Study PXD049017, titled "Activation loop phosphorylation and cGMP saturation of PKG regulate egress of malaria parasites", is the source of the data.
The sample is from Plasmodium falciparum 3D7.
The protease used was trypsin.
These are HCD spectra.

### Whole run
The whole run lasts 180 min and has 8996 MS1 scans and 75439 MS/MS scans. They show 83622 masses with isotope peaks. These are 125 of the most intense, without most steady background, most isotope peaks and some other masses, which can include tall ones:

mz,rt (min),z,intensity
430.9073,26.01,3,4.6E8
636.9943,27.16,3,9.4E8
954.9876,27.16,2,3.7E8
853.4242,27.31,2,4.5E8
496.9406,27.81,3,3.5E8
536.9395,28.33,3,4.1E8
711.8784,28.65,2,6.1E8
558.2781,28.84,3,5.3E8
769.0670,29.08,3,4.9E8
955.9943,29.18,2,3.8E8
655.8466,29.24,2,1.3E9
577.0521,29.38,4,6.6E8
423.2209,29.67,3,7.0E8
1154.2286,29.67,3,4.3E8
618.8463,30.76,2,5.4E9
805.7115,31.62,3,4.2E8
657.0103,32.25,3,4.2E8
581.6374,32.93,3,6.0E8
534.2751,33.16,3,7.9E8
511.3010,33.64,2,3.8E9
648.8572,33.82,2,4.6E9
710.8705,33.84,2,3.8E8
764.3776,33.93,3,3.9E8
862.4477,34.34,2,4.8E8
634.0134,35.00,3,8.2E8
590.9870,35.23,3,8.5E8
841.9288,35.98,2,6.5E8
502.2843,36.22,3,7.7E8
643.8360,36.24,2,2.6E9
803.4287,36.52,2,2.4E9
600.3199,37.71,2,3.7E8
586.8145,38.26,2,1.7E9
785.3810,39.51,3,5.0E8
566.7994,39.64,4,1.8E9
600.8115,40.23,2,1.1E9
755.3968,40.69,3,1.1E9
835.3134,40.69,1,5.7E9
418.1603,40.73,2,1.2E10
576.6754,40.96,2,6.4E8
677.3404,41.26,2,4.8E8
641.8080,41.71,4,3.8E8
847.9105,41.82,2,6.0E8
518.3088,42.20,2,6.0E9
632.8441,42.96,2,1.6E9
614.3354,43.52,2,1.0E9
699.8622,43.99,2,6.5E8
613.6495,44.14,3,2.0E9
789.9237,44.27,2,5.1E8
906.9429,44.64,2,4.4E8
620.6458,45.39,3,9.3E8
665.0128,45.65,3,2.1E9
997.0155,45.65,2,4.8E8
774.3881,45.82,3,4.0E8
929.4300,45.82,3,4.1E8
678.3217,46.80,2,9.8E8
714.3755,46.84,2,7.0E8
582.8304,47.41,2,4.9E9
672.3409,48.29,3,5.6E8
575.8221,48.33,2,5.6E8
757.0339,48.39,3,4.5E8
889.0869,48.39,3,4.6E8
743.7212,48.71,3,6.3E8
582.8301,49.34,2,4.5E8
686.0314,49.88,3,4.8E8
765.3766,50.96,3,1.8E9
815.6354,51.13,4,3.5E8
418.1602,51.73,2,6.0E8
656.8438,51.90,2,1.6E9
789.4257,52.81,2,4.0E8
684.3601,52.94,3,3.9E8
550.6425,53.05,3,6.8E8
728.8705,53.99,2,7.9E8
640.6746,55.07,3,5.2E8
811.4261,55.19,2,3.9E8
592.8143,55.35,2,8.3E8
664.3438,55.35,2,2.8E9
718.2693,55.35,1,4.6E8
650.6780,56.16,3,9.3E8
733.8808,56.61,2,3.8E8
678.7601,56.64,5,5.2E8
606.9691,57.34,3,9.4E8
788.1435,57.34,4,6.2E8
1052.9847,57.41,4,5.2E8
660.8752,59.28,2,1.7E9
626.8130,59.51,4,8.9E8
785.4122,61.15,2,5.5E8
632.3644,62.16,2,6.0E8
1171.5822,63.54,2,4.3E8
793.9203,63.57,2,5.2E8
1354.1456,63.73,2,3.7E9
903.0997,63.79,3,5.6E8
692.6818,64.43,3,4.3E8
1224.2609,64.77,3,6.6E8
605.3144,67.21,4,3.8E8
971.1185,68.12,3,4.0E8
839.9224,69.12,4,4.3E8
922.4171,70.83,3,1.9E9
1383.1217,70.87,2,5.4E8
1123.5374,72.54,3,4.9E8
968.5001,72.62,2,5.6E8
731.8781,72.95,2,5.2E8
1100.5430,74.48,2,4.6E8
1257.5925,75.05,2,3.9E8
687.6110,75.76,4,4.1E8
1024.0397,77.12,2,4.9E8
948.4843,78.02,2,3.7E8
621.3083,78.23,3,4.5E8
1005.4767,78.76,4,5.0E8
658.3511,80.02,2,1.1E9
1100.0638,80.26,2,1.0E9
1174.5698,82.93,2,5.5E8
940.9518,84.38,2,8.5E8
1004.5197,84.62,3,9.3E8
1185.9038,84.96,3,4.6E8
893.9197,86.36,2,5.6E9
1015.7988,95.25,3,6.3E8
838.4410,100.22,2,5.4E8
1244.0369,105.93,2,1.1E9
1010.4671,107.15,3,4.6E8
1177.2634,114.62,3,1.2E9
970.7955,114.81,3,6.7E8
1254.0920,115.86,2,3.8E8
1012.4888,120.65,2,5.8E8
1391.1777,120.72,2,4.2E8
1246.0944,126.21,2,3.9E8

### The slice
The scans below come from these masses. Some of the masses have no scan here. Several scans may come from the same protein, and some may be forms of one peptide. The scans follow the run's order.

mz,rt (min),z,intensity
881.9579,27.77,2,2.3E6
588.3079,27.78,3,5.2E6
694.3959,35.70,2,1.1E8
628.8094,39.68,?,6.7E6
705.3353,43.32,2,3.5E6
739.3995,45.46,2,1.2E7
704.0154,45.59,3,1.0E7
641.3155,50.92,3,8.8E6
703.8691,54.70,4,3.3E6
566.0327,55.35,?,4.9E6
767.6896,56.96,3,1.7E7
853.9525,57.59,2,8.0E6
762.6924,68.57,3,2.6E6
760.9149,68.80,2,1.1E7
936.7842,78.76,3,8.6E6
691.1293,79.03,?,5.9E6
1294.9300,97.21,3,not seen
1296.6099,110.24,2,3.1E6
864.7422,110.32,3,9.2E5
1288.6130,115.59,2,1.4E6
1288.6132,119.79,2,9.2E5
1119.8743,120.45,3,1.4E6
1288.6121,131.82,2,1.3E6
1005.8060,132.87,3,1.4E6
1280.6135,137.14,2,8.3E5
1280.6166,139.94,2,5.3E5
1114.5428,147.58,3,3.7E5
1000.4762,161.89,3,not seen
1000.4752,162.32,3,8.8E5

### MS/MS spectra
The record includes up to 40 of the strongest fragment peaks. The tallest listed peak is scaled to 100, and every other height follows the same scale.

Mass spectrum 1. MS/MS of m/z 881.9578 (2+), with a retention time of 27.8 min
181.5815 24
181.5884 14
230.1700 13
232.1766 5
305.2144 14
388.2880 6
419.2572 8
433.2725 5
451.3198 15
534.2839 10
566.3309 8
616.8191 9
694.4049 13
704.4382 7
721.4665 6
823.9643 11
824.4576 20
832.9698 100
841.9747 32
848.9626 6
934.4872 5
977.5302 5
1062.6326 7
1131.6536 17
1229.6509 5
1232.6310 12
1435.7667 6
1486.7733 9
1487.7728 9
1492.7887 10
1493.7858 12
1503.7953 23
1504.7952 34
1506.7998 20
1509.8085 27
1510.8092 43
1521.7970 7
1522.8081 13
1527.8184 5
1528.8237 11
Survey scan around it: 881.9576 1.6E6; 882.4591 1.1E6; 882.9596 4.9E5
Rank 1: [+304.2071]-NDS[+79.9663]NNINRK[+304.2071]
Posterior probability: 99%
Protein: Uncharacterized protein (PF3D7_0824200, C0H4X4)
Identified fragments:
  305.21 tag ion
  419.26 b1
  451.32 y1
  534.28 b2
  566.33 y7-H3PO4 2+
  704.44 y3-NH3
  721.47 y3
  832.97 parent-H3PO4 2+
  1062.63 y6
  1131.65 y7-H3PO4

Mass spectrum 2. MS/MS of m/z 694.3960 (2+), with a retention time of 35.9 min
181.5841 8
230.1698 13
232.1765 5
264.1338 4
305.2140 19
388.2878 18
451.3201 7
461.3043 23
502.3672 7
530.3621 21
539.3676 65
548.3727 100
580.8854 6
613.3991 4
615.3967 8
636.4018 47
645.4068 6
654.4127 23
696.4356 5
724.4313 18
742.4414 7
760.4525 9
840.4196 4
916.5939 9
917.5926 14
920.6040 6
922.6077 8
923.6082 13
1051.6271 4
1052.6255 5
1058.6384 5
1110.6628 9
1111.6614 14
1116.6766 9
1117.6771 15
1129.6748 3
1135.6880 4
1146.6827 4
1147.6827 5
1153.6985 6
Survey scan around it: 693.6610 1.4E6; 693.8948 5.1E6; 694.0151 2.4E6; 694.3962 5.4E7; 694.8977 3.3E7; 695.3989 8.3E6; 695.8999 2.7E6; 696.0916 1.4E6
Rank 1: [+304.2071]-ST[+79.9663]PIGPK[+304.2071]
Posterior probability: 20%
Other contenders: [+304.2071]-S[+79.9663]TPIGPK[+304.2071] - 20%
Too few site-determining ions to place the modification firmly.
Protein: Erythrocyte membrane protein 2 variant Muz12var1 (I1X0L4), if the peptide is right
Identified fragments, taking the likeliest candidate:
  305.21 tag ion
  451.32 y1
  530.36 y2-H2O
  548.37 y2
  645.41 parent-H3PO4 2+
  742.44 b5-H3PO4
  840.42 b5

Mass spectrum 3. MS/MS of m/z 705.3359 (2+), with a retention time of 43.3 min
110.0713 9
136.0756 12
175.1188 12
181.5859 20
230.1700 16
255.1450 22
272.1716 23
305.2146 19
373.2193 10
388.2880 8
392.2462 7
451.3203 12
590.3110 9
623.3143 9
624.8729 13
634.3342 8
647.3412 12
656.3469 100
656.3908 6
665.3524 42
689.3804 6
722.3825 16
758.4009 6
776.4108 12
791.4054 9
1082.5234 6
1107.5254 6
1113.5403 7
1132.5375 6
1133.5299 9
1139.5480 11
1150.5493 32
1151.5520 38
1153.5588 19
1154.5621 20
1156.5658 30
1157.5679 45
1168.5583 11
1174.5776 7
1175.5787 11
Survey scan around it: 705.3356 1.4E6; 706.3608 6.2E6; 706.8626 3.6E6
Rank 1: [+304.2071]-SES[+79.9663]VSYTPR
Posterior probability: 99%
Protein: Centrin-3 (PF3D7_1027700.2, A0A143ZXT2)
Identified fragments:
  136.08 imm. Y
  175.12 y1
  255.15 y2-NH3
  272.17 y2
  305.21 tag ion
  373.22 y3
  392.25 b1
  590.31 b3-H3PO4
  623.31 y5
  656.35 parent-H3PO4 2+
  689.38 b4-H3PO4
  722.38 y6
  776.41 b5-H3PO4
  791.41 y7-H3PO4

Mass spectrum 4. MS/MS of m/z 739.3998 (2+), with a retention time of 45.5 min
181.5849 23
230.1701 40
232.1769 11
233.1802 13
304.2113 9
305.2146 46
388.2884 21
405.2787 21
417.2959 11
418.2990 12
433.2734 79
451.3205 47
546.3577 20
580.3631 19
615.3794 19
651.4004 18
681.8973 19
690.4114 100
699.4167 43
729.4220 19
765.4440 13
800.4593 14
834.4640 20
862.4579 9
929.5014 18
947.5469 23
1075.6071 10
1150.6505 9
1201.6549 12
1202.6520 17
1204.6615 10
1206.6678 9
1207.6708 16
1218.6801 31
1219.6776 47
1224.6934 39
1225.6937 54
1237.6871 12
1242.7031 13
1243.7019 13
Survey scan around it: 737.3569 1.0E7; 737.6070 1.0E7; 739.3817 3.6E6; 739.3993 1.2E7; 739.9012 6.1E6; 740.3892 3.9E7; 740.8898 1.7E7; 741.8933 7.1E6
Rank 1: [+304.2071]-QLS[+79.9663]NAEK[+304.2071]
Posterior probability: 99%
Protein: Hsp70-Hsp90 organising protein (HOP, Q8ILC1)
Identified fragments:
  305.21 tag ion
  405.28 a1
  433.27 b1
  451.32 y1
  546.36 b2
  580.36 y2
  615.38 b3-H3PO4
  651.40 y3
  690.41 parent-H3PO4 2+
  729.42 b4-H3PO4
  765.44 y4
  800.46 b5-H3PO4
  834.46 y5-H3PO4
  929.50 b6-H3PO4
  947.55 y6-H3PO4

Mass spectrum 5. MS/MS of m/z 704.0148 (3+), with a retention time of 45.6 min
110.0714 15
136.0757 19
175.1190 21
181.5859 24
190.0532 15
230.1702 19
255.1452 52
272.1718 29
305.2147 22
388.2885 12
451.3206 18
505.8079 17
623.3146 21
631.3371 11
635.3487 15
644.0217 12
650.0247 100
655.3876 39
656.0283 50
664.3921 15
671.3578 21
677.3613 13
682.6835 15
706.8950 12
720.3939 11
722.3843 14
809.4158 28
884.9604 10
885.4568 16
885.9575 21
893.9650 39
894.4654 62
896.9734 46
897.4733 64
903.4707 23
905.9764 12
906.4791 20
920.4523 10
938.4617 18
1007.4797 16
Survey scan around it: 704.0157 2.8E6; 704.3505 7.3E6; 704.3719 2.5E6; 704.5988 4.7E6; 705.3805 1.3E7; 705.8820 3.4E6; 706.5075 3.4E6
Relative to scan 3, this peptide measures about 700.37 Da heavier. The peaks in common include that scan's y1, y2, y5 and y6.
Rank 1: [+42.0106]-M[+15.9949]INRK[+304.2071]S[+79.9663]ESVSYTPR
Posterior probability: 98%
Protein: Centrin-3 (PF3D7_1027700.2, A0A143ZXT2)
Identified fragments:
  136.08 imm. Y
  175.12 y1
  190.05 b1
  255.15 y2-NH3
  272.17 y2
  305.21 tag ion
  623.31 y5
  671.36 parent-H3PO4 3+
  682.68 parent-CH4SO 3+
  720.39 y10-H3PO4 2+
  722.38 y6
  809.42 y7
  885.46 internal RK[+304.2071]S[+79.9663]E
  920.45 y8-H2O
  938.46 y8
  1007.48 y9-H3PO4

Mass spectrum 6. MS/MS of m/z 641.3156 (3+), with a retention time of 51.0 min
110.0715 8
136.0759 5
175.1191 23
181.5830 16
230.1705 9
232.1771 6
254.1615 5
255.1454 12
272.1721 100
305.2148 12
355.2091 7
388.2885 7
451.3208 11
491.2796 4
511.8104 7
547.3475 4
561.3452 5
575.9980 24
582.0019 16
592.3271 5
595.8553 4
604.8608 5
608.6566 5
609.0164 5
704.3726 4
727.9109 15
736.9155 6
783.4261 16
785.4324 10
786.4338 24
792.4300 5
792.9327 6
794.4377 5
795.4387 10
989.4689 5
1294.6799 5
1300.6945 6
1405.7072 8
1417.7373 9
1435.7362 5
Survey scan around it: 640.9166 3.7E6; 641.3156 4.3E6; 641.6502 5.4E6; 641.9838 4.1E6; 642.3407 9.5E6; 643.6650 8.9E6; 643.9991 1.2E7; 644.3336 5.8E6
Rank 1: [+304.2071]-K[+304.2071]SES[+79.9663]VSYT[+79.9663]PR
Posterior probability: 50%
Other contenders: [+304.2071]-K[+304.2071]S[+79.9663]ESVSYT[+79.9663]PR - 20%
Too few site-determining ions to place the modification firmly.
Protein: Centrin-3 (PF3D7_1027700.2, A0A143ZXT2), if the peptide is right
Identified fragments, taking the likeliest candidate:
  136.08 imm. Y
  175.12 y1
  254.16 y2-H2O
  255.15 y2-NH3
  272.17 y2
  305.21 tag ion
  355.21 y3-H3PO4
  511.81 b4-H3PO4 2+
  561.35 b5-H3PO4 2+
  604.86 b6-H3PO4 2+
  608.66 parent-H3PO4 3+
  704.37 y6-H3PO4

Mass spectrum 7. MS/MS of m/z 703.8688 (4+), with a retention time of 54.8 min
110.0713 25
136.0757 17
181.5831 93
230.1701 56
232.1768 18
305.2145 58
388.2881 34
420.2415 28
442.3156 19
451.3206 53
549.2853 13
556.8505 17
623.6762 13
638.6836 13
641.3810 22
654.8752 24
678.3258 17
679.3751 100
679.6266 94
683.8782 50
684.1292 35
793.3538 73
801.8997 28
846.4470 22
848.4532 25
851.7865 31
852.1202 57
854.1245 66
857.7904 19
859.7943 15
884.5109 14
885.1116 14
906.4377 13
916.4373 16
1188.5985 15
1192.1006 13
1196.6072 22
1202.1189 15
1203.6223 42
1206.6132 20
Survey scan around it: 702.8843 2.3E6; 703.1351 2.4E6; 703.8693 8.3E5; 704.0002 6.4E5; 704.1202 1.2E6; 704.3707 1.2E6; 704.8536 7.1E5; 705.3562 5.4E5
Rank 1: [+304.2071]-DEEDINIRTET[+79.9663]NDK[+304.2071]K[+304.2071]
Posterior probability: 70%
Other contenders: [+304.2071]-DEEDINIRT[+79.9663]ETNDK[+304.2071]K[+304.2071] - 25%
Too few site-determining ions to place the modification firmly.
Protein: Ubiquitin carboxyl-terminal hydrolase 2, putative (PF3D7_0516700, Q8I3U1)
Identified fragments, taking the likeliest candidate:
  305.21 tag ion
  420.24 b1
  442.32 y2 2+
  451.32 y1
  549.29 b2
  556.85 y4 2+
  678.33 b3
  679.38 parent-H3PO4 4+
  679.63 parent-H3PO4 4+ 13C
  793.35 b4
  801.90 b11-H3PO4 2+
  906.44 b5
  916.44 b13-H3PO4 2+
  1188.60 y14-NH3 2+

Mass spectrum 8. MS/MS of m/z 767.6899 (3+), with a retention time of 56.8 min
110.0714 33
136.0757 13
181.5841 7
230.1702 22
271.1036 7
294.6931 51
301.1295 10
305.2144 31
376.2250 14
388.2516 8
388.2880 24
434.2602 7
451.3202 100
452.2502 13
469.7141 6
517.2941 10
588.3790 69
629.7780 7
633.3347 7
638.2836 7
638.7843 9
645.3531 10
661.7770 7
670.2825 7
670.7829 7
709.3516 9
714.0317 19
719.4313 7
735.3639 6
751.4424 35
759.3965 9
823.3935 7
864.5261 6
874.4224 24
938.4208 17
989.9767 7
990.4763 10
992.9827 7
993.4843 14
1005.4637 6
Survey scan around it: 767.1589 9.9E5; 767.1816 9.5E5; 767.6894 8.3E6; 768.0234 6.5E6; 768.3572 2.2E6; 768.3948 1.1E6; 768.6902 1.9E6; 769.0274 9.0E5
Rank 1: [+304.2071]-M[+15.9949]EQNDMS[+79.9663]NSLYHK[+304.2071]
Posterior probability: 65%
Other contenders: [+304.2071]-M[+15.9949]EQNDMSNS[+79.9663]LYHK[+304.2071] - 35%
Too few site-determining ions to place the modification firmly.
Protein: Ubiquitin carboxyl-terminal hydrolase 2, putative (PF3D7_0516700, Q8I3U1)
Identified fragments, taking the likeliest candidate:
  110.07 imm. H
  136.08 imm. Y
  294.69 y2 2+
  301.13 internal YH
  305.21 tag ion
  376.23 y3 2+
  451.32 y1
  452.25 b1
  517.29 b2-CH4SO
  588.38 y2
  633.33 y8-H3PO4 2+
  645.35 b3-CH4SO
  709.35 b3
  751.44 y3
  759.40 b4-CH4SO
  823.39 b4
  864.53 y4
  874.42 b5-CH4SO
  938.42 b5
  1005.46 b6-CH4SO

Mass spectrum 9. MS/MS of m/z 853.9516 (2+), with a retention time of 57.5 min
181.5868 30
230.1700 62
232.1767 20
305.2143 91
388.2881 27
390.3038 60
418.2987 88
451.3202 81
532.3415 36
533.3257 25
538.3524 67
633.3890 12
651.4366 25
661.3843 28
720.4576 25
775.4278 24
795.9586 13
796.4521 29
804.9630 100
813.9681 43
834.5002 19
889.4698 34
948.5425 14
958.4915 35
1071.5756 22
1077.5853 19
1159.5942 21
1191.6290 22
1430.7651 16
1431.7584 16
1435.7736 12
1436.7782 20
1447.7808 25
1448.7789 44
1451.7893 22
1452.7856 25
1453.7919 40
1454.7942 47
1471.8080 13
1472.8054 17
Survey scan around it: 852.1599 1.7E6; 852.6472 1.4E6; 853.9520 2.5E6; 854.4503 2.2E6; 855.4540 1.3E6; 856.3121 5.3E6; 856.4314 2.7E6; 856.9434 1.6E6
Rank 1: [+304.2071]-INENNS[+79.9663]ISK[+304.2071]
Posterior probability: 99%
Protein: DnaJ protein, putative (PF3D7_1422300, C6S3I0)
Identified fragments:
  305.21 tag ion
  390.30 a1
  418.30 b1
  451.32 y1
  532.34 b2
  538.35 y2
  633.39 a3
  651.44 y3
  661.38 b3
  720.46 y4-H3PO4
  775.43 b4
  804.96 parent-H3PO4 2+
  834.50 y5-H3PO4
  889.47 b5
  948.54 y6-H3PO4
  958.49 b6-H3PO4
  1071.58 b7-H3PO4
  1077.59 y7-H3PO4
  1191.63 y8-H3PO4

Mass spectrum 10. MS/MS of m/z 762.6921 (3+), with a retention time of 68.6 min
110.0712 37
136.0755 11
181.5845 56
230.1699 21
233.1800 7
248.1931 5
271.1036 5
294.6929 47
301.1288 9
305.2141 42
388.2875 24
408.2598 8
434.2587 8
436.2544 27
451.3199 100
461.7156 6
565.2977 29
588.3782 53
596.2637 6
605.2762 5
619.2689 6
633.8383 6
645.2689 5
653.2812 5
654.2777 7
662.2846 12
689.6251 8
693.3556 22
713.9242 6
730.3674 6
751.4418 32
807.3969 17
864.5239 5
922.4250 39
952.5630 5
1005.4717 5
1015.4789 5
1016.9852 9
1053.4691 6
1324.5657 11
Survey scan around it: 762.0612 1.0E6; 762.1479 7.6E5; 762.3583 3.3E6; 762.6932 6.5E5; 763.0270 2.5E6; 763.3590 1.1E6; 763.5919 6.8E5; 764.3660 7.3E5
Rank 1: [+304.2071]-MEQNDMSNS[+79.9663]LYHK[+304.2071] via the M+1 peak
Posterior probability: 55%
Other contenders: [+304.2071]-MEQNDMS[+79.9663]NSLYHK[+304.2071] via the M+1 peak - 45%
Too few site-determining ions to place the modification firmly.
Protein: Ubiquitin carboxyl-terminal hydrolase 2, putative (PF3D7_0516700, Q8I3U1)
Identified fragments, taking the likeliest candidate:
  110.07 imm. H
  136.08 imm. Y
  294.69 y2 2+
  301.13 internal YH
  305.21 tag ion
  408.26 a1
  436.25 b1
  451.32 y1
  565.30 b2
  588.38 y2
  693.36 b3
  751.44 y3
  807.40 b4
  864.52 y4
  922.43 b5
  1053.47 b6

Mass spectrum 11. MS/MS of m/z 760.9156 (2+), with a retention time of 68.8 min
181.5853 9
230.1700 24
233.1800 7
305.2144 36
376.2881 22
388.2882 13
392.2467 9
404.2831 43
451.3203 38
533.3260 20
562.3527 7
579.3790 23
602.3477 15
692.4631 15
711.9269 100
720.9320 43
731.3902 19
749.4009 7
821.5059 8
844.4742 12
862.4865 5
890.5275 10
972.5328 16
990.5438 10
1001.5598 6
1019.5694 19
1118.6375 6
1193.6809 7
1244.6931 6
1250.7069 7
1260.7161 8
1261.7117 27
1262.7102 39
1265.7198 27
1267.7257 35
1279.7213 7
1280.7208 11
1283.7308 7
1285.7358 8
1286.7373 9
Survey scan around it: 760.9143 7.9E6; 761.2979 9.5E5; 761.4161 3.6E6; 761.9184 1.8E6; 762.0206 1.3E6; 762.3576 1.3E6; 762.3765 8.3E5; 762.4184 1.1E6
Rank 1: [+304.2071]-VES[+79.9663]ELQK[+304.2071]
Posterior probability: 99%
Protein: Uncharacterized protein (PF3D7_0721800, Q8IBN3)
Identified fragments:
  305.21 tag ion
  376.29 a1
  404.28 b1
  451.32 y1
  533.33 b2
  562.35 y2-NH3
  579.38 y2
  602.35 b3-H3PO4
  692.46 y3
  711.93 parent-H3PO4 2+
  731.39 b4-H3PO4
  821.51 y4
  844.47 b5-H3PO4
  890.53 y5-H3PO4
  972.53 b6-H3PO4
  1019.57 y6-H3PO4

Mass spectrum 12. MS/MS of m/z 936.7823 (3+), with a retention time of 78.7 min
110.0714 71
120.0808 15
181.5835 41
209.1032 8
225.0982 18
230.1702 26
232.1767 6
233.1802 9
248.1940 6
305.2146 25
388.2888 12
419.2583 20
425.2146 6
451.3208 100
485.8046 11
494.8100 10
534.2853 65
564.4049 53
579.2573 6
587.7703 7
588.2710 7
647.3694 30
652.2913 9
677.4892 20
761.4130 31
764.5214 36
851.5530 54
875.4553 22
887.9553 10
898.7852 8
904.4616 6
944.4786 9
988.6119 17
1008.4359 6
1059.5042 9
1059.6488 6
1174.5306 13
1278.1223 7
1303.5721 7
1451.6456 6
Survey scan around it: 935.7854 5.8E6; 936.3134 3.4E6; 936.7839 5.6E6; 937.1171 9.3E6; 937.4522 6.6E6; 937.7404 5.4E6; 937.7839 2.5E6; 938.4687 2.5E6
Rank 1: [+304.2071]-NDLNNS[+79.9663]DDEFNSAHSSLIK[+304.2071]
Posterior probability: 99%
Protein: Eukaryotic translation initiation factor 2-alpha kinase 1 (eIK1, Q8IL26)
Identified fragments:
  110.07 imm. H
  120.08 imm. F
  209.10 internal AH
  225.10 internal HS
  305.21 tag ion
  419.26 b1
  425.21 internal HSSL
  451.32 y1
  485.80 y6-H2O 2+
  494.81 y6 2+
  534.29 b2
  564.40 y2
  647.37 b3
  677.49 y3
  761.41 b4
  764.52 y4
  851.55 y5
  875.46 b5
  944.48 b6-H3PO4
  988.61 y6
  1059.50 b7-H3PO4
  1059.65 y7
  1174.53 b8-H3PO4
  1303.57 b9-H3PO4

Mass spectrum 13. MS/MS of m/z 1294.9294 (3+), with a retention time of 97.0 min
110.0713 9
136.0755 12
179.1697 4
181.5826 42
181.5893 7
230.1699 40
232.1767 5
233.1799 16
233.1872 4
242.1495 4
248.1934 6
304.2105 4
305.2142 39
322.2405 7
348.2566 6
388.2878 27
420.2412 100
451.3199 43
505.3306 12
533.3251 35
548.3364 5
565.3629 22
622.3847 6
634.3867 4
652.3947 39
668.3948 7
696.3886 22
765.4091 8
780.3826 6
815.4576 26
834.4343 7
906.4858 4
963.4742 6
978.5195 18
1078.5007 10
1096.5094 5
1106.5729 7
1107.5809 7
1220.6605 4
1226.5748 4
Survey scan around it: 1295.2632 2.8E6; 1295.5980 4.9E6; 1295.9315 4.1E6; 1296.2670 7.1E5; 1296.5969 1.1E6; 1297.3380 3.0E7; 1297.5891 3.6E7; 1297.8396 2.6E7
Rank 1: no reliable match

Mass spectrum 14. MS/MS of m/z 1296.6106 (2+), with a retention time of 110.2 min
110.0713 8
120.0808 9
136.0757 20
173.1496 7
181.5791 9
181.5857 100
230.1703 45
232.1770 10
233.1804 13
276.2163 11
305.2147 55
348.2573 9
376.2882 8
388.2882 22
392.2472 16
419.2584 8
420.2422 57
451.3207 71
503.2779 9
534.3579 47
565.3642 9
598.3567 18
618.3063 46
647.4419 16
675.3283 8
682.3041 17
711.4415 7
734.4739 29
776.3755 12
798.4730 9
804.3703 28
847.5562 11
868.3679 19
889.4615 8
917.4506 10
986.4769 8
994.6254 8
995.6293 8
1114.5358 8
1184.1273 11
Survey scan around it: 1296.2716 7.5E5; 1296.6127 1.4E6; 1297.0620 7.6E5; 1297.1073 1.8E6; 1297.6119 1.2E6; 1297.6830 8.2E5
Rank 1: [+304.2071]-DM[+15.9949]DGEIS[+79.9663]QEEFLSIM[+15.9949]K[+304.2071]
Posterior probability: 85%
Other contenders: [+304.2071]-DM[+15.9949]DGEISQEEFLS[+79.9663]IM[+15.9949]K[+304.2071] - 5%
Too few site-determining ions to place the modification firmly.
Protein: Centrin-3 (PF3D7_1027700.2, A0A143ZXT2)
Identified fragments, taking the likeliest candidate:
  120.08 imm. F
  305.21 tag ion
  392.25 a1
  420.24 b1
  451.32 y1
  503.28 b2-CH4SO
  534.36 y2-CH4SO
  598.36 y2
  618.31 b3-CH4SO
  647.44 y3-CH4SO
  675.33 b4-CH4SO
  682.30 b3
  711.44 y3
  734.47 y4-CH4SO
  798.47 y4
  804.37 b5-CH4SO
  847.56 y5-CH4SO
  868.37 b5
  917.45 b6-CH4SO
  994.63 y6-CH4SO
  995.63 y6-CH4SO 13C

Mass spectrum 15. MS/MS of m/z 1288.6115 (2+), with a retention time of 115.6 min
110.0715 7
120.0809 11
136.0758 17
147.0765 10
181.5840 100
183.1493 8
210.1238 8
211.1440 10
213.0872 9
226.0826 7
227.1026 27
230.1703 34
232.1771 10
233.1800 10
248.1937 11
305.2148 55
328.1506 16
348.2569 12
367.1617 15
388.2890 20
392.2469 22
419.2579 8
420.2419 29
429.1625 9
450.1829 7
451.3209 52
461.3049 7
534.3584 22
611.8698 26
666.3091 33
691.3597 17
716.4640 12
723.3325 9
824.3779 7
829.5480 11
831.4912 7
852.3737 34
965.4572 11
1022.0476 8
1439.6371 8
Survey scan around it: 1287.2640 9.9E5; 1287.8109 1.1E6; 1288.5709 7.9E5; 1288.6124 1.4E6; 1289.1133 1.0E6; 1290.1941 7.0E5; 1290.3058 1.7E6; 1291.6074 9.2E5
Compared with scan 14, the neutral mass is about 16.00 Da lighter. Recurring here: scan 14's b1 and y1. Shifted by that mass: scan 14's b3 to 666.31, b5 to 852.37.
Rank 1: [+304.2071]-DMDGEISQEEFLS[+79.9663]IM[+15.9949]K[+304.2071]
Posterior probability: 55%
Other contenders: [+304.2071]-DMDGEIS[+79.9663]QEEFLSIM[+15.9949]K[+304.2071] - 35%
Too few site-determining ions to place the modification firmly.
Protein: Centrin-3 (PF3D7_1027700.2, A0A143ZXT2)
Identified fragments, taking the likeliest candidate:
  120.08 imm. F
  305.21 tag ion
  392.25 a1
  420.24 b1
  451.32 y1
  534.36 y2-CH4SO
  666.31 b3
  723.33 b4
  824.38 a5
  852.37 b5
  965.46 b6

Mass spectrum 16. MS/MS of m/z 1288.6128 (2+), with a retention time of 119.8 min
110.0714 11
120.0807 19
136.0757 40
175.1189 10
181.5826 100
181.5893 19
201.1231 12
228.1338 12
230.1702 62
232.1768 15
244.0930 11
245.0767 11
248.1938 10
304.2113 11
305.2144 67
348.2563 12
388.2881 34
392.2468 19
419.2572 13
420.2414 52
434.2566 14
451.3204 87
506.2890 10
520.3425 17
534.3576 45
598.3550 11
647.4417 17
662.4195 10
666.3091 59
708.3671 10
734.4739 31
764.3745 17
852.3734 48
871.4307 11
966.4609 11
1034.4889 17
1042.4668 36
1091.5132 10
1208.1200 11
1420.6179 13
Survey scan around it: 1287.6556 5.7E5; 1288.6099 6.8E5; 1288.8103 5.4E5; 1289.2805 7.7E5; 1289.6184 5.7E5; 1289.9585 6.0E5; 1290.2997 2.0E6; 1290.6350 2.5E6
Against scan 14, this peptide measures about 16.00 Da lighter. The peaks in common include scan 14's b1, y1 and y2. Moved by the same mass: scan 14's b3 to 666.31, b5 to 852.37.
Rank 1: [+304.2071]-DMDGEIS[+79.9663]QEEFLSIM[+15.9949]K[+304.2071]
Posterior probability: 75%
Other contenders: [+304.2071]-DMDGEISQEEFLS[+79.9663]IM[+15.9949]K[+304.2071] - 15%
Too few site-determining ions to place the modification firmly.
Protein: Centrin-3 (PF3D7_1027700.2, A0A143ZXT2)
Identified fragments, taking the likeliest candidate:
  120.08 imm. F
  305.21 tag ion
  392.25 a1
  420.24 b1
  451.32 y1
  534.36 y2-CH4SO
  598.36 y2
  647.44 y3-CH4SO
  666.31 b3
  734.47 y4-CH4SO
  852.37 b5
  1420.62 b10-H3PO4

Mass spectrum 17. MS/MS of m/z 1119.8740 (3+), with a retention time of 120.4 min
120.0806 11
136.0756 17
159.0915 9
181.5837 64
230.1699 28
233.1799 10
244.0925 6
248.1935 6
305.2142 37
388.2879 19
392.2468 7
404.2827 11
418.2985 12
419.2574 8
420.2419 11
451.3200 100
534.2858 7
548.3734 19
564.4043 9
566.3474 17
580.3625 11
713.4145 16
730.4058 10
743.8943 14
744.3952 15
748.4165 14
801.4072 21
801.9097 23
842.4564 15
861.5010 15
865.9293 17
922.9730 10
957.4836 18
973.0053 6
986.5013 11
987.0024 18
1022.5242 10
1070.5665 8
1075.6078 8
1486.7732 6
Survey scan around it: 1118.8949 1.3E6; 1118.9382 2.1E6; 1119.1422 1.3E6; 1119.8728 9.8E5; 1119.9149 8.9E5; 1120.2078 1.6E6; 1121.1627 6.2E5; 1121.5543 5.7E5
Rank 1: [+304.2071]-VSRELGENLS[+79.9663]DDELQAM[+15.9949]IDEFDK[+304.2071]
Posterior probability: 98%
Protein: Centrin-3 (PF3D7_1027700.2, A0A143ZXT2)
Identified fragments:
  120.08 imm. F
  244.09 internal EN
  305.21 tag ion
  404.28 b1
  451.32 y1
  566.35 y2
  713.41 y3
  743.89 b11-H3PO4 2+
  744.40 b11-H3PO4 2+ 13C
  801.41 b12-H3PO4 2+
  801.91 b12-H3PO4 2+ 13C
  842.46 y4
  865.93 b13-H3PO4 2+
  957.48 y5
  986.50 b15-H3PO4 2+
  987.00 b15-H3PO4 2+ 13C
  1070.57 y6
  1075.61 b7
  1486.77 b11-H3PO4

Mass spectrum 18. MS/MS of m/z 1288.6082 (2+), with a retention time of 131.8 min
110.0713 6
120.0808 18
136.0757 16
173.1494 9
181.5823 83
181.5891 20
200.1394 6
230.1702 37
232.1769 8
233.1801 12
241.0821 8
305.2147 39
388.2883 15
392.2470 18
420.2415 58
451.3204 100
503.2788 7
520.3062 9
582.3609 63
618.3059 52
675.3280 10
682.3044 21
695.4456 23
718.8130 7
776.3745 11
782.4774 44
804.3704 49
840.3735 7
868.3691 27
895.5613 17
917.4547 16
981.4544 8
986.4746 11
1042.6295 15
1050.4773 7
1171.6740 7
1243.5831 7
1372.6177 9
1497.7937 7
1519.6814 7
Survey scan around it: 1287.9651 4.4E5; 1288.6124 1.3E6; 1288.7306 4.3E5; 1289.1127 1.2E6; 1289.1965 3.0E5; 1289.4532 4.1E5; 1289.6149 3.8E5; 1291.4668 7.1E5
Relative to scan 14, the neutral mass is about 16.00 Da lighter. The peaks in common include that scan's b1, b3, b5 and y1. Moved by the same mass: that scan's y2 to 582.36, y3 to 695.45, y4 to 782.48.
Rank 1: [+304.2071]-DM[+15.9949]DGEIS[+79.9663]QEEFLSIMK[+304.2071]
Posterior probability: 99%
Protein: Centrin-3 (PF3D7_1027700.2, A0A143ZXT2)
Identified fragments:
  120.08 imm. F
  305.21 tag ion
  392.25 a1
  420.24 b1
  451.32 y1
  503.28 b2-CH4SO
  582.36 y2
  618.31 b3-CH4SO
  675.33 b4-CH4SO
  682.30 b3
  695.45 y3
  782.48 y4
  804.37 b5-CH4SO
  840.37 a5
  868.37 b5
  895.56 y5
  917.45 b6-CH4SO
  981.45 b6
  1042.63 y6
  1050.48 b7-H3PO4
  1171.67 y7
  1497.79 y10-H3PO4

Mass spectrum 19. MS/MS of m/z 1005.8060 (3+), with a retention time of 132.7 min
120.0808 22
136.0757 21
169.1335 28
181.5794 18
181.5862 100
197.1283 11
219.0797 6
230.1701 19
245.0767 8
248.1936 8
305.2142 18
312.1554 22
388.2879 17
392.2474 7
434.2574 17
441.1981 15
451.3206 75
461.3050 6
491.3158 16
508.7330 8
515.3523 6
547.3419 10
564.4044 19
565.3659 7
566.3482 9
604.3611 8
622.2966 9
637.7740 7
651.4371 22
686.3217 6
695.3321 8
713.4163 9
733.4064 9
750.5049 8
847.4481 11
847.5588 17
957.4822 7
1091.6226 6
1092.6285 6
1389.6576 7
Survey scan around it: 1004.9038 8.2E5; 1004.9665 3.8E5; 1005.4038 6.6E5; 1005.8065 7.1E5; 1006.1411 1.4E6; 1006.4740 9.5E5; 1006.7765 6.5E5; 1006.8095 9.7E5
Against scan 17, this peptide measures about 342.20 Da lighter. The peaks in common include that scan's y1, y2, y3 and y5. Moved by the same mass: scan 17's b7 to 733.41 (b4 here).
Rank 1: [+304.2071]-ELGENLS[+79.9663]DDELQAM[+15.9949]IDEFDK[+304.2071]
Posterior probability: 90%
Protein: Centrin-3 (PF3D7_1027700.2, A0A143ZXT2)
Identified fragments:
  120.08 imm. F
  305.21 tag ion
  434.26 b1
  451.32 y1
  547.34 b2
  566.35 y2
  604.36 b3
  713.42 y3
  733.41 b4
  847.45 b5
  957.48 y5

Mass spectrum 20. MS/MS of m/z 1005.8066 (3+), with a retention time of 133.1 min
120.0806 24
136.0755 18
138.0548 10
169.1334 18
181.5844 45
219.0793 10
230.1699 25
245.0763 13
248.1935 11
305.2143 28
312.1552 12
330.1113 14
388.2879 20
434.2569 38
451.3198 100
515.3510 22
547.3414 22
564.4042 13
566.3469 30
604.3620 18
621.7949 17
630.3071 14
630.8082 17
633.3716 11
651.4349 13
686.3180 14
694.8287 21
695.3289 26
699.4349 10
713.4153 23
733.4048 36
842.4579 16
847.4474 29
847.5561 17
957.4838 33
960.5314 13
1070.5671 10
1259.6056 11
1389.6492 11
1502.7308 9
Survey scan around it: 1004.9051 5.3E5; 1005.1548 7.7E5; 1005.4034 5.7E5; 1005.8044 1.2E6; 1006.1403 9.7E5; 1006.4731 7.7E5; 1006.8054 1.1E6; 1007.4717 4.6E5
The same precursor as scan 19 and at about the same time. Recurring here: scan 19's b2, b3, b4, b5, y1, y2, y3 and y5.
Rank 1: [+304.2071]-ELGENLS[+79.9663]DDELQAM[+15.9949]IDEFDK[+304.2071]
Posterior probability: 99%
Protein: Centrin-3 (PF3D7_1027700.2, A0A143ZXT2)
Identified fragments:
  120.08 imm. F
  219.08 internal AM[+15.9949]
  245.08 internal DE
  305.21 tag ion
  434.26 b1
  451.32 y1
  547.34 b2
  566.35 y2
  604.36 b3
  713.42 y3
  733.40 b4
  842.46 y4
  847.45 b5
  957.48 y5
  960.53 b6
  1070.57 y6
  1259.61 b9-H3PO4

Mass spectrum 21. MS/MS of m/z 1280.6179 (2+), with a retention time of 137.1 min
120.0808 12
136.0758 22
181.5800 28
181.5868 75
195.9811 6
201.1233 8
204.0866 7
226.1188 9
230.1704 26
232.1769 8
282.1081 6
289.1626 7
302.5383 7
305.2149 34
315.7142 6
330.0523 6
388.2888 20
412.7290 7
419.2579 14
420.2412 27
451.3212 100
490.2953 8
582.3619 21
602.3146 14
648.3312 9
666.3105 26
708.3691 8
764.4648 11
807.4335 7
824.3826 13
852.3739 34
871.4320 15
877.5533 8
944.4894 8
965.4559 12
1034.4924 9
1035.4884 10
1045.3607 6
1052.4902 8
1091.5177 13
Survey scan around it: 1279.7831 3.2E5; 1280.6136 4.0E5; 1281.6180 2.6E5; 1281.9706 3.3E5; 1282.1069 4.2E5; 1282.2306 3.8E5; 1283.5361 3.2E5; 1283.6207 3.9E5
Against scan 18, this peptide measures about 15.98 Da lighter. Recurring here: that scan's b1, y1 and y2. Shifted by that mass: that scan's b3 to 666.31, b5 to 852.37, b6 to 965.46.
Rank 1: [+304.2071]-DMDGEISQEEFLS[+79.9663]IMK[+304.2071]
Posterior probability: 99%
Protein: Centrin-3 (PF3D7_1027700.2, A0A143ZXT2)
Identified fragments:
  120.08 imm. F
  305.21 tag ion
  420.24 b1
  451.32 y1
  582.36 y2
  666.31 b3
  764.46 y4-H3PO4
  824.38 a5
  852.37 b5
  877.55 y5-H3PO4
  965.46 b6
  1052.49 b7

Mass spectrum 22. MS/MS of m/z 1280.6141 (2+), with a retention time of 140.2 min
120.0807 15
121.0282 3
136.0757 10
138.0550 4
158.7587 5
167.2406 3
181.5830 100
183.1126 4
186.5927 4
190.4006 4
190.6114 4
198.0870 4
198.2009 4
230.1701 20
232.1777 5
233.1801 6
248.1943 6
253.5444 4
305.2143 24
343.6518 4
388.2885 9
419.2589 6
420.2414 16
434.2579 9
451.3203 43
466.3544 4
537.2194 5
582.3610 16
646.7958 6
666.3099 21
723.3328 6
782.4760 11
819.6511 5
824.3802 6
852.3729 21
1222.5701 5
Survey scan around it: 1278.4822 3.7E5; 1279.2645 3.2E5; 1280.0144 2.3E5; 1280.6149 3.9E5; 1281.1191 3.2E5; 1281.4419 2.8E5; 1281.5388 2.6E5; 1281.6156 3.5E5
Same precursor as scan 21, but 3 min later. A modification may sit on another residue here, which would move the fragments between the two sites. Recurring here: scan 21's b1, b3, b5, y1 and y2.
Rank 1: [+304.2071]-DMDGEIS[+79.9663]QEEFLSIMK[+304.2071]
Posterior probability: 85%
Protein: Centrin-3 (PF3D7_1027700.2, A0A143ZXT2)
Identified fragments:
  120.08 imm. F
  305.21 tag ion
  420.24 b1
  451.32 y1
  582.36 y2
  666.31 b3
  723.33 b4
  782.48 y4
  824.38 a5
  852.37 b5

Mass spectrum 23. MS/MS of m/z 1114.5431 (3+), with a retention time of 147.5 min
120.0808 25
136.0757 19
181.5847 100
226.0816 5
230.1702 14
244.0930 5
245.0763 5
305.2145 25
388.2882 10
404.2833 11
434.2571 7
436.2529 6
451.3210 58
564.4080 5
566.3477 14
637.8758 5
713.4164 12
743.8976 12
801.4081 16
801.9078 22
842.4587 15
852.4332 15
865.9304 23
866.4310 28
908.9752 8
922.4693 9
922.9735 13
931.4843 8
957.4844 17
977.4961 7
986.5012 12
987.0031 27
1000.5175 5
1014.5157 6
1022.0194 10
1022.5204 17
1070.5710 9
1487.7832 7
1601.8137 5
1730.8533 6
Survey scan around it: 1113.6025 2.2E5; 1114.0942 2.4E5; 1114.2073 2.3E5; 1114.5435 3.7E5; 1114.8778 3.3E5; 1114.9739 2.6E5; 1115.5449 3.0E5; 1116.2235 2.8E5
Compared with scan 17, the neutral mass is about 15.99 Da lighter. Recurring here: scan 17's b1, y1, y2, y3, y4, y5 and y6.
Rank 1: [+304.2071]-VSRELGENLS[+79.9663]DDELQAMIDEFDK[+304.2071]
Posterior probability: 90%
Other contenders: [+304.2071]-VS[+79.9663]RELGENLSDDELQAMIDEFDK[+304.2071] - 10%
Too few site-determining ions to place the modification firmly.
Protein: Centrin-3 (PF3D7_1027700.2, A0A143ZXT2)
Identified fragments, taking the likeliest candidate:
  120.08 imm. F
  226.08 internal EN-H2O
  244.09 internal EN
  245.08 internal DE
  305.21 tag ion
  404.28 b1
  451.32 y1
  566.35 y2
  713.42 y3
  743.90 b11-H3PO4 2+
  801.41 b12-H3PO4 2+
  801.91 b12-H3PO4 2+ 13C
  842.46 y4
  865.93 b13-H3PO4 2+
  866.43 b13-H3PO4 2+ 13C
  922.47 b14-H3PO4 2+
  922.97 b14-H3PO4 2+ 13C
  957.48 y5
  986.50 b15-H3PO4 2+
  987.00 b15-H3PO4 2+ 13C
  1022.02 b16-H3PO4 2+
  1022.52 b16-H3PO4 2+ 13C
  1070.57 y6
  1601.81 b12-H3PO4
  1730.85 b13-H3PO4

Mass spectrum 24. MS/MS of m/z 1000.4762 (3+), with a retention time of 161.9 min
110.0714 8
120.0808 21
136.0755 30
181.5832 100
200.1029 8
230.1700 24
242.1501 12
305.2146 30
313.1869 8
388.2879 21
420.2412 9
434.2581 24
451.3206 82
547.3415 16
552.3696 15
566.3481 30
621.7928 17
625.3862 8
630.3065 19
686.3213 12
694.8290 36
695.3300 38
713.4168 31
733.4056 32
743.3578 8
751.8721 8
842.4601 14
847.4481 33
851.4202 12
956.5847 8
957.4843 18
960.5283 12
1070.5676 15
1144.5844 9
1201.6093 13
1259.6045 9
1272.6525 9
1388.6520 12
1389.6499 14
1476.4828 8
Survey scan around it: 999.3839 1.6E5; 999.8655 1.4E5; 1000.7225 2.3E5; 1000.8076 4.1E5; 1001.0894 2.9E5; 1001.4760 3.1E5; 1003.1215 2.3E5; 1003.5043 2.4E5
Against scan 19, the neutral mass is about 15.99 Da lighter. The peaks in common include that scan's b1, b2, b4, b5, y1, y2, y3 and y5.
Rank 1: [+304.2071]-ELGENLS[+79.9663]DDELQAMIDEFDK[+304.2071]
Posterior probability: 99%
Protein: Centrin-3 (PF3D7_1027700.2, A0A143ZXT2)
Identified fragments:
  120.08 imm. F
  200.10 internal QA
  242.15 internal LQ
  305.21 tag ion
  313.19 internal LQA
  434.26 b1
  451.32 y1
  547.34 b2
  566.35 y2
  713.42 y3
  733.41 b4
  842.46 y4
  847.45 b5
  957.48 y5
  960.53 b6
  1070.57 y6
  1144.58 b8-H3PO4
  1201.61 y7
  1259.60 b9-H3PO4
  1272.65 y8
  1388.65 b10-H3PO4
  1389.65 b10-H3PO4 13C

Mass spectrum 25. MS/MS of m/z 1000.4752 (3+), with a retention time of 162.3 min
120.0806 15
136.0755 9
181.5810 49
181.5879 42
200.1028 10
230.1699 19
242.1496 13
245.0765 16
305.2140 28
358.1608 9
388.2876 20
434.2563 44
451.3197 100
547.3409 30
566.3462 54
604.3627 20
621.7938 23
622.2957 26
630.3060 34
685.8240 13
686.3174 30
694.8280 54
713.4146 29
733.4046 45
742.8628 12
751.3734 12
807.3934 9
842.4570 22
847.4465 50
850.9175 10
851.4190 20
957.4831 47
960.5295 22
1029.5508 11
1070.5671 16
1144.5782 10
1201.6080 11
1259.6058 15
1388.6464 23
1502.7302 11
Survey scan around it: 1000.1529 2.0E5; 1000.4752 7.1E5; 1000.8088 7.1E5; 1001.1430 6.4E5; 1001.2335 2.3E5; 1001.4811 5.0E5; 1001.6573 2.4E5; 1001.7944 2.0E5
Same precursor as scan 24 and at about the same time. Shared peaks include that scan's b6, y1, y2, y3, y4, y5, y6 and y7.
Rank 1: [+304.2071]-ELGENLS[+79.9663]DDELQAMIDEFDK[+304.2071]
Posterior probability: 99%
Protein: Centrin-3 (PF3D7_1027700.2, A0A143ZXT2)
Identified fragments:
  120.08 imm. F
  200.10 internal QA
  242.15 internal LQ
  245.08 internal DE
  305.21 tag ion
  358.16 internal DEL
  434.26 b1
  451.32 y1
  547.34 b2
  566.35 y2
  604.36 b3
  713.41 y3
  733.40 b4
  842.46 y4
  847.45 b5
  957.48 y5
  960.53 b6
  1029.55 b7-H3PO4
  1070.57 y6
  1144.58 b8-H3PO4
  1201.61 y7
  1259.61 b9-H3PO4
  1388.65 b10-H3PO4

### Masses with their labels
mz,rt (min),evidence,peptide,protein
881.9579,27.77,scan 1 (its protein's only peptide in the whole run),[+304.2071]-NDS[+79.9663]NNINRK[+304.2071],Uncharacterized protein (C0H4X4) (rests on one peptide)
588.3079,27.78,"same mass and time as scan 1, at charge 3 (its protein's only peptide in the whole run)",[+304.2071]-NDS[+79.9663]NNINRK[+304.2071],Uncharacterized protein (C0H4X4) (rests on one peptide)
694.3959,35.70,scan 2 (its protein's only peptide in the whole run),[+304.2071]-ST[+79.9663]PIGPK[+304.2071] (only a guess),"Erythrocyte membrane protein 2 variant Muz12var1 (I1X0L4), if the peptide is right (rests on one peptide)"
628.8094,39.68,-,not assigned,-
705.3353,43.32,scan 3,[+304.2071]-SES[+79.9663]VSYTPR,Centrin-3 (A0A143ZXT2)
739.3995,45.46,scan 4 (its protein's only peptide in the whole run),[+304.2071]-QLS[+79.9663]NAEK[+304.2071],HOP (rests on one peptide)
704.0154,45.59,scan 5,[+42.0106]-M[+15.9949]INRK[+304.2071]S[+79.9663]ESVSYTPR,Centrin-3 (A0A143ZXT2)
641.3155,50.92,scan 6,[+304.2071]-K[+304.2071]SES[+79.9663]VSYT[+79.9663]PR (uncertain),"Centrin-3 (A0A143ZXT2), if the peptide is right"
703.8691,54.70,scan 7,[+304.2071]-DEEDINIRTET[+79.9663]NDK[+304.2071]K[+304.2071] (site uncertain),"Ubiquitin carboxyl-terminal hydrolase 2, putative (Q8I3U1)"
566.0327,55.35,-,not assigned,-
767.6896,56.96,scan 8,[+304.2071]-M[+15.9949]EQNDMS[+79.9663]NSLYHK[+304.2071] (site uncertain),"Ubiquitin carboxyl-terminal hydrolase 2, putative (Q8I3U1)"
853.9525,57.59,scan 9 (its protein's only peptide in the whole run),[+304.2071]-INENNS[+79.9663]ISK[+304.2071],"DnaJ protein, putative (C6S3I0) (rests on one peptide)"
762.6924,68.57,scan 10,[+304.2071]-MEQNDMSNS[+79.9663]LYHK[+304.2071] via the M+1 peak (site uncertain),"Ubiquitin carboxyl-terminal hydrolase 2, putative (Q8I3U1)"
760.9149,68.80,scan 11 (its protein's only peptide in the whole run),[+304.2071]-VES[+79.9663]ELQK[+304.2071],Uncharacterized protein (Q8IBN3) (rests on one peptide)
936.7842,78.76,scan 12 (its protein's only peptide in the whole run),[+304.2071]-NDLNNS[+79.9663]DDEFNSAHSSLIK[+304.2071],eIK1 (rests on one peptide)
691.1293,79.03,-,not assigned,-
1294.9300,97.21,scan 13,not assigned,-
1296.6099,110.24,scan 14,[+304.2071]-DM[+15.9949]DGEIS[+79.9663]QEEFLSIM[+15.9949]K[+304.2071] (site uncertain),Centrin-3 (A0A143ZXT2)
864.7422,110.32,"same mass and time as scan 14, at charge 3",[+304.2071]-DM[+15.9949]DGEIS[+79.9663]QEEFLSIM[+15.9949]K[+304.2071] (site uncertain),Centrin-3 (A0A143ZXT2)
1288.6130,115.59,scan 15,[+304.2071]-DMDGEISQEEFLS[+79.9663]IM[+15.9949]K[+304.2071] (site uncertain),Centrin-3 (A0A143ZXT2)
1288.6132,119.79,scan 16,[+304.2071]-DMDGEIS[+79.9663]QEEFLSIM[+15.9949]K[+304.2071] (site uncertain),Centrin-3 (A0A143ZXT2)
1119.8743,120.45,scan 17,[+304.2071]-VSRELGENLS[+79.9663]DDELQAM[+15.9949]IDEFDK[+304.2071],Centrin-3 (A0A143ZXT2)
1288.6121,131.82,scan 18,[+304.2071]-DM[+15.9949]DGEIS[+79.9663]QEEFLSIMK[+304.2071],Centrin-3 (A0A143ZXT2)
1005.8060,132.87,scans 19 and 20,[+304.2071]-ELGENLS[+79.9663]DDELQAM[+15.9949]IDEFDK[+304.2071],Centrin-3 (A0A143ZXT2)
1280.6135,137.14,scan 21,[+304.2071]-DMDGEISQEEFLS[+79.9663]IMK[+304.2071],Centrin-3 (A0A143ZXT2)
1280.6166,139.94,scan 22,[+304.2071]-DMDGEIS[+79.9663]QEEFLSIMK[+304.2071],Centrin-3 (A0A143ZXT2)
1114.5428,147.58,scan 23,[+304.2071]-VSRELGENLS[+79.9663]DDELQAMIDEFDK[+304.2071] (site uncertain),Centrin-3 (A0A143ZXT2)
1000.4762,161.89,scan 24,[+304.2071]-ELGENLS[+79.9663]DDELQAMIDEFDK[+304.2071],Centrin-3 (A0A143ZXT2)
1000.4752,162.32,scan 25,[+304.2071]-ELGENLS[+79.9663]DDELQAMIDEFDK[+304.2071],Centrin-3 (A0A143ZXT2)

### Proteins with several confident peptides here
- Scans 3, 5, 14, 15, 16, 17, 18, 19, 20, 21, 22, 23, 24 and 25: 5 peptides of Centrin-3 (PF3D7_1027700.2, A0A143ZXT2). These scans cover residues 1-14 and 136-174 of its 179 residues. Scan 6 may belong here too.
- Scans 7, 8 and 10: 2 peptides of Ubiquitin carboxyl-terminal hydrolase 2, putative (PF3D7_0516700, Q8I3U1). These scans cover residues 728-742 and 906-918 of its 1332 residues.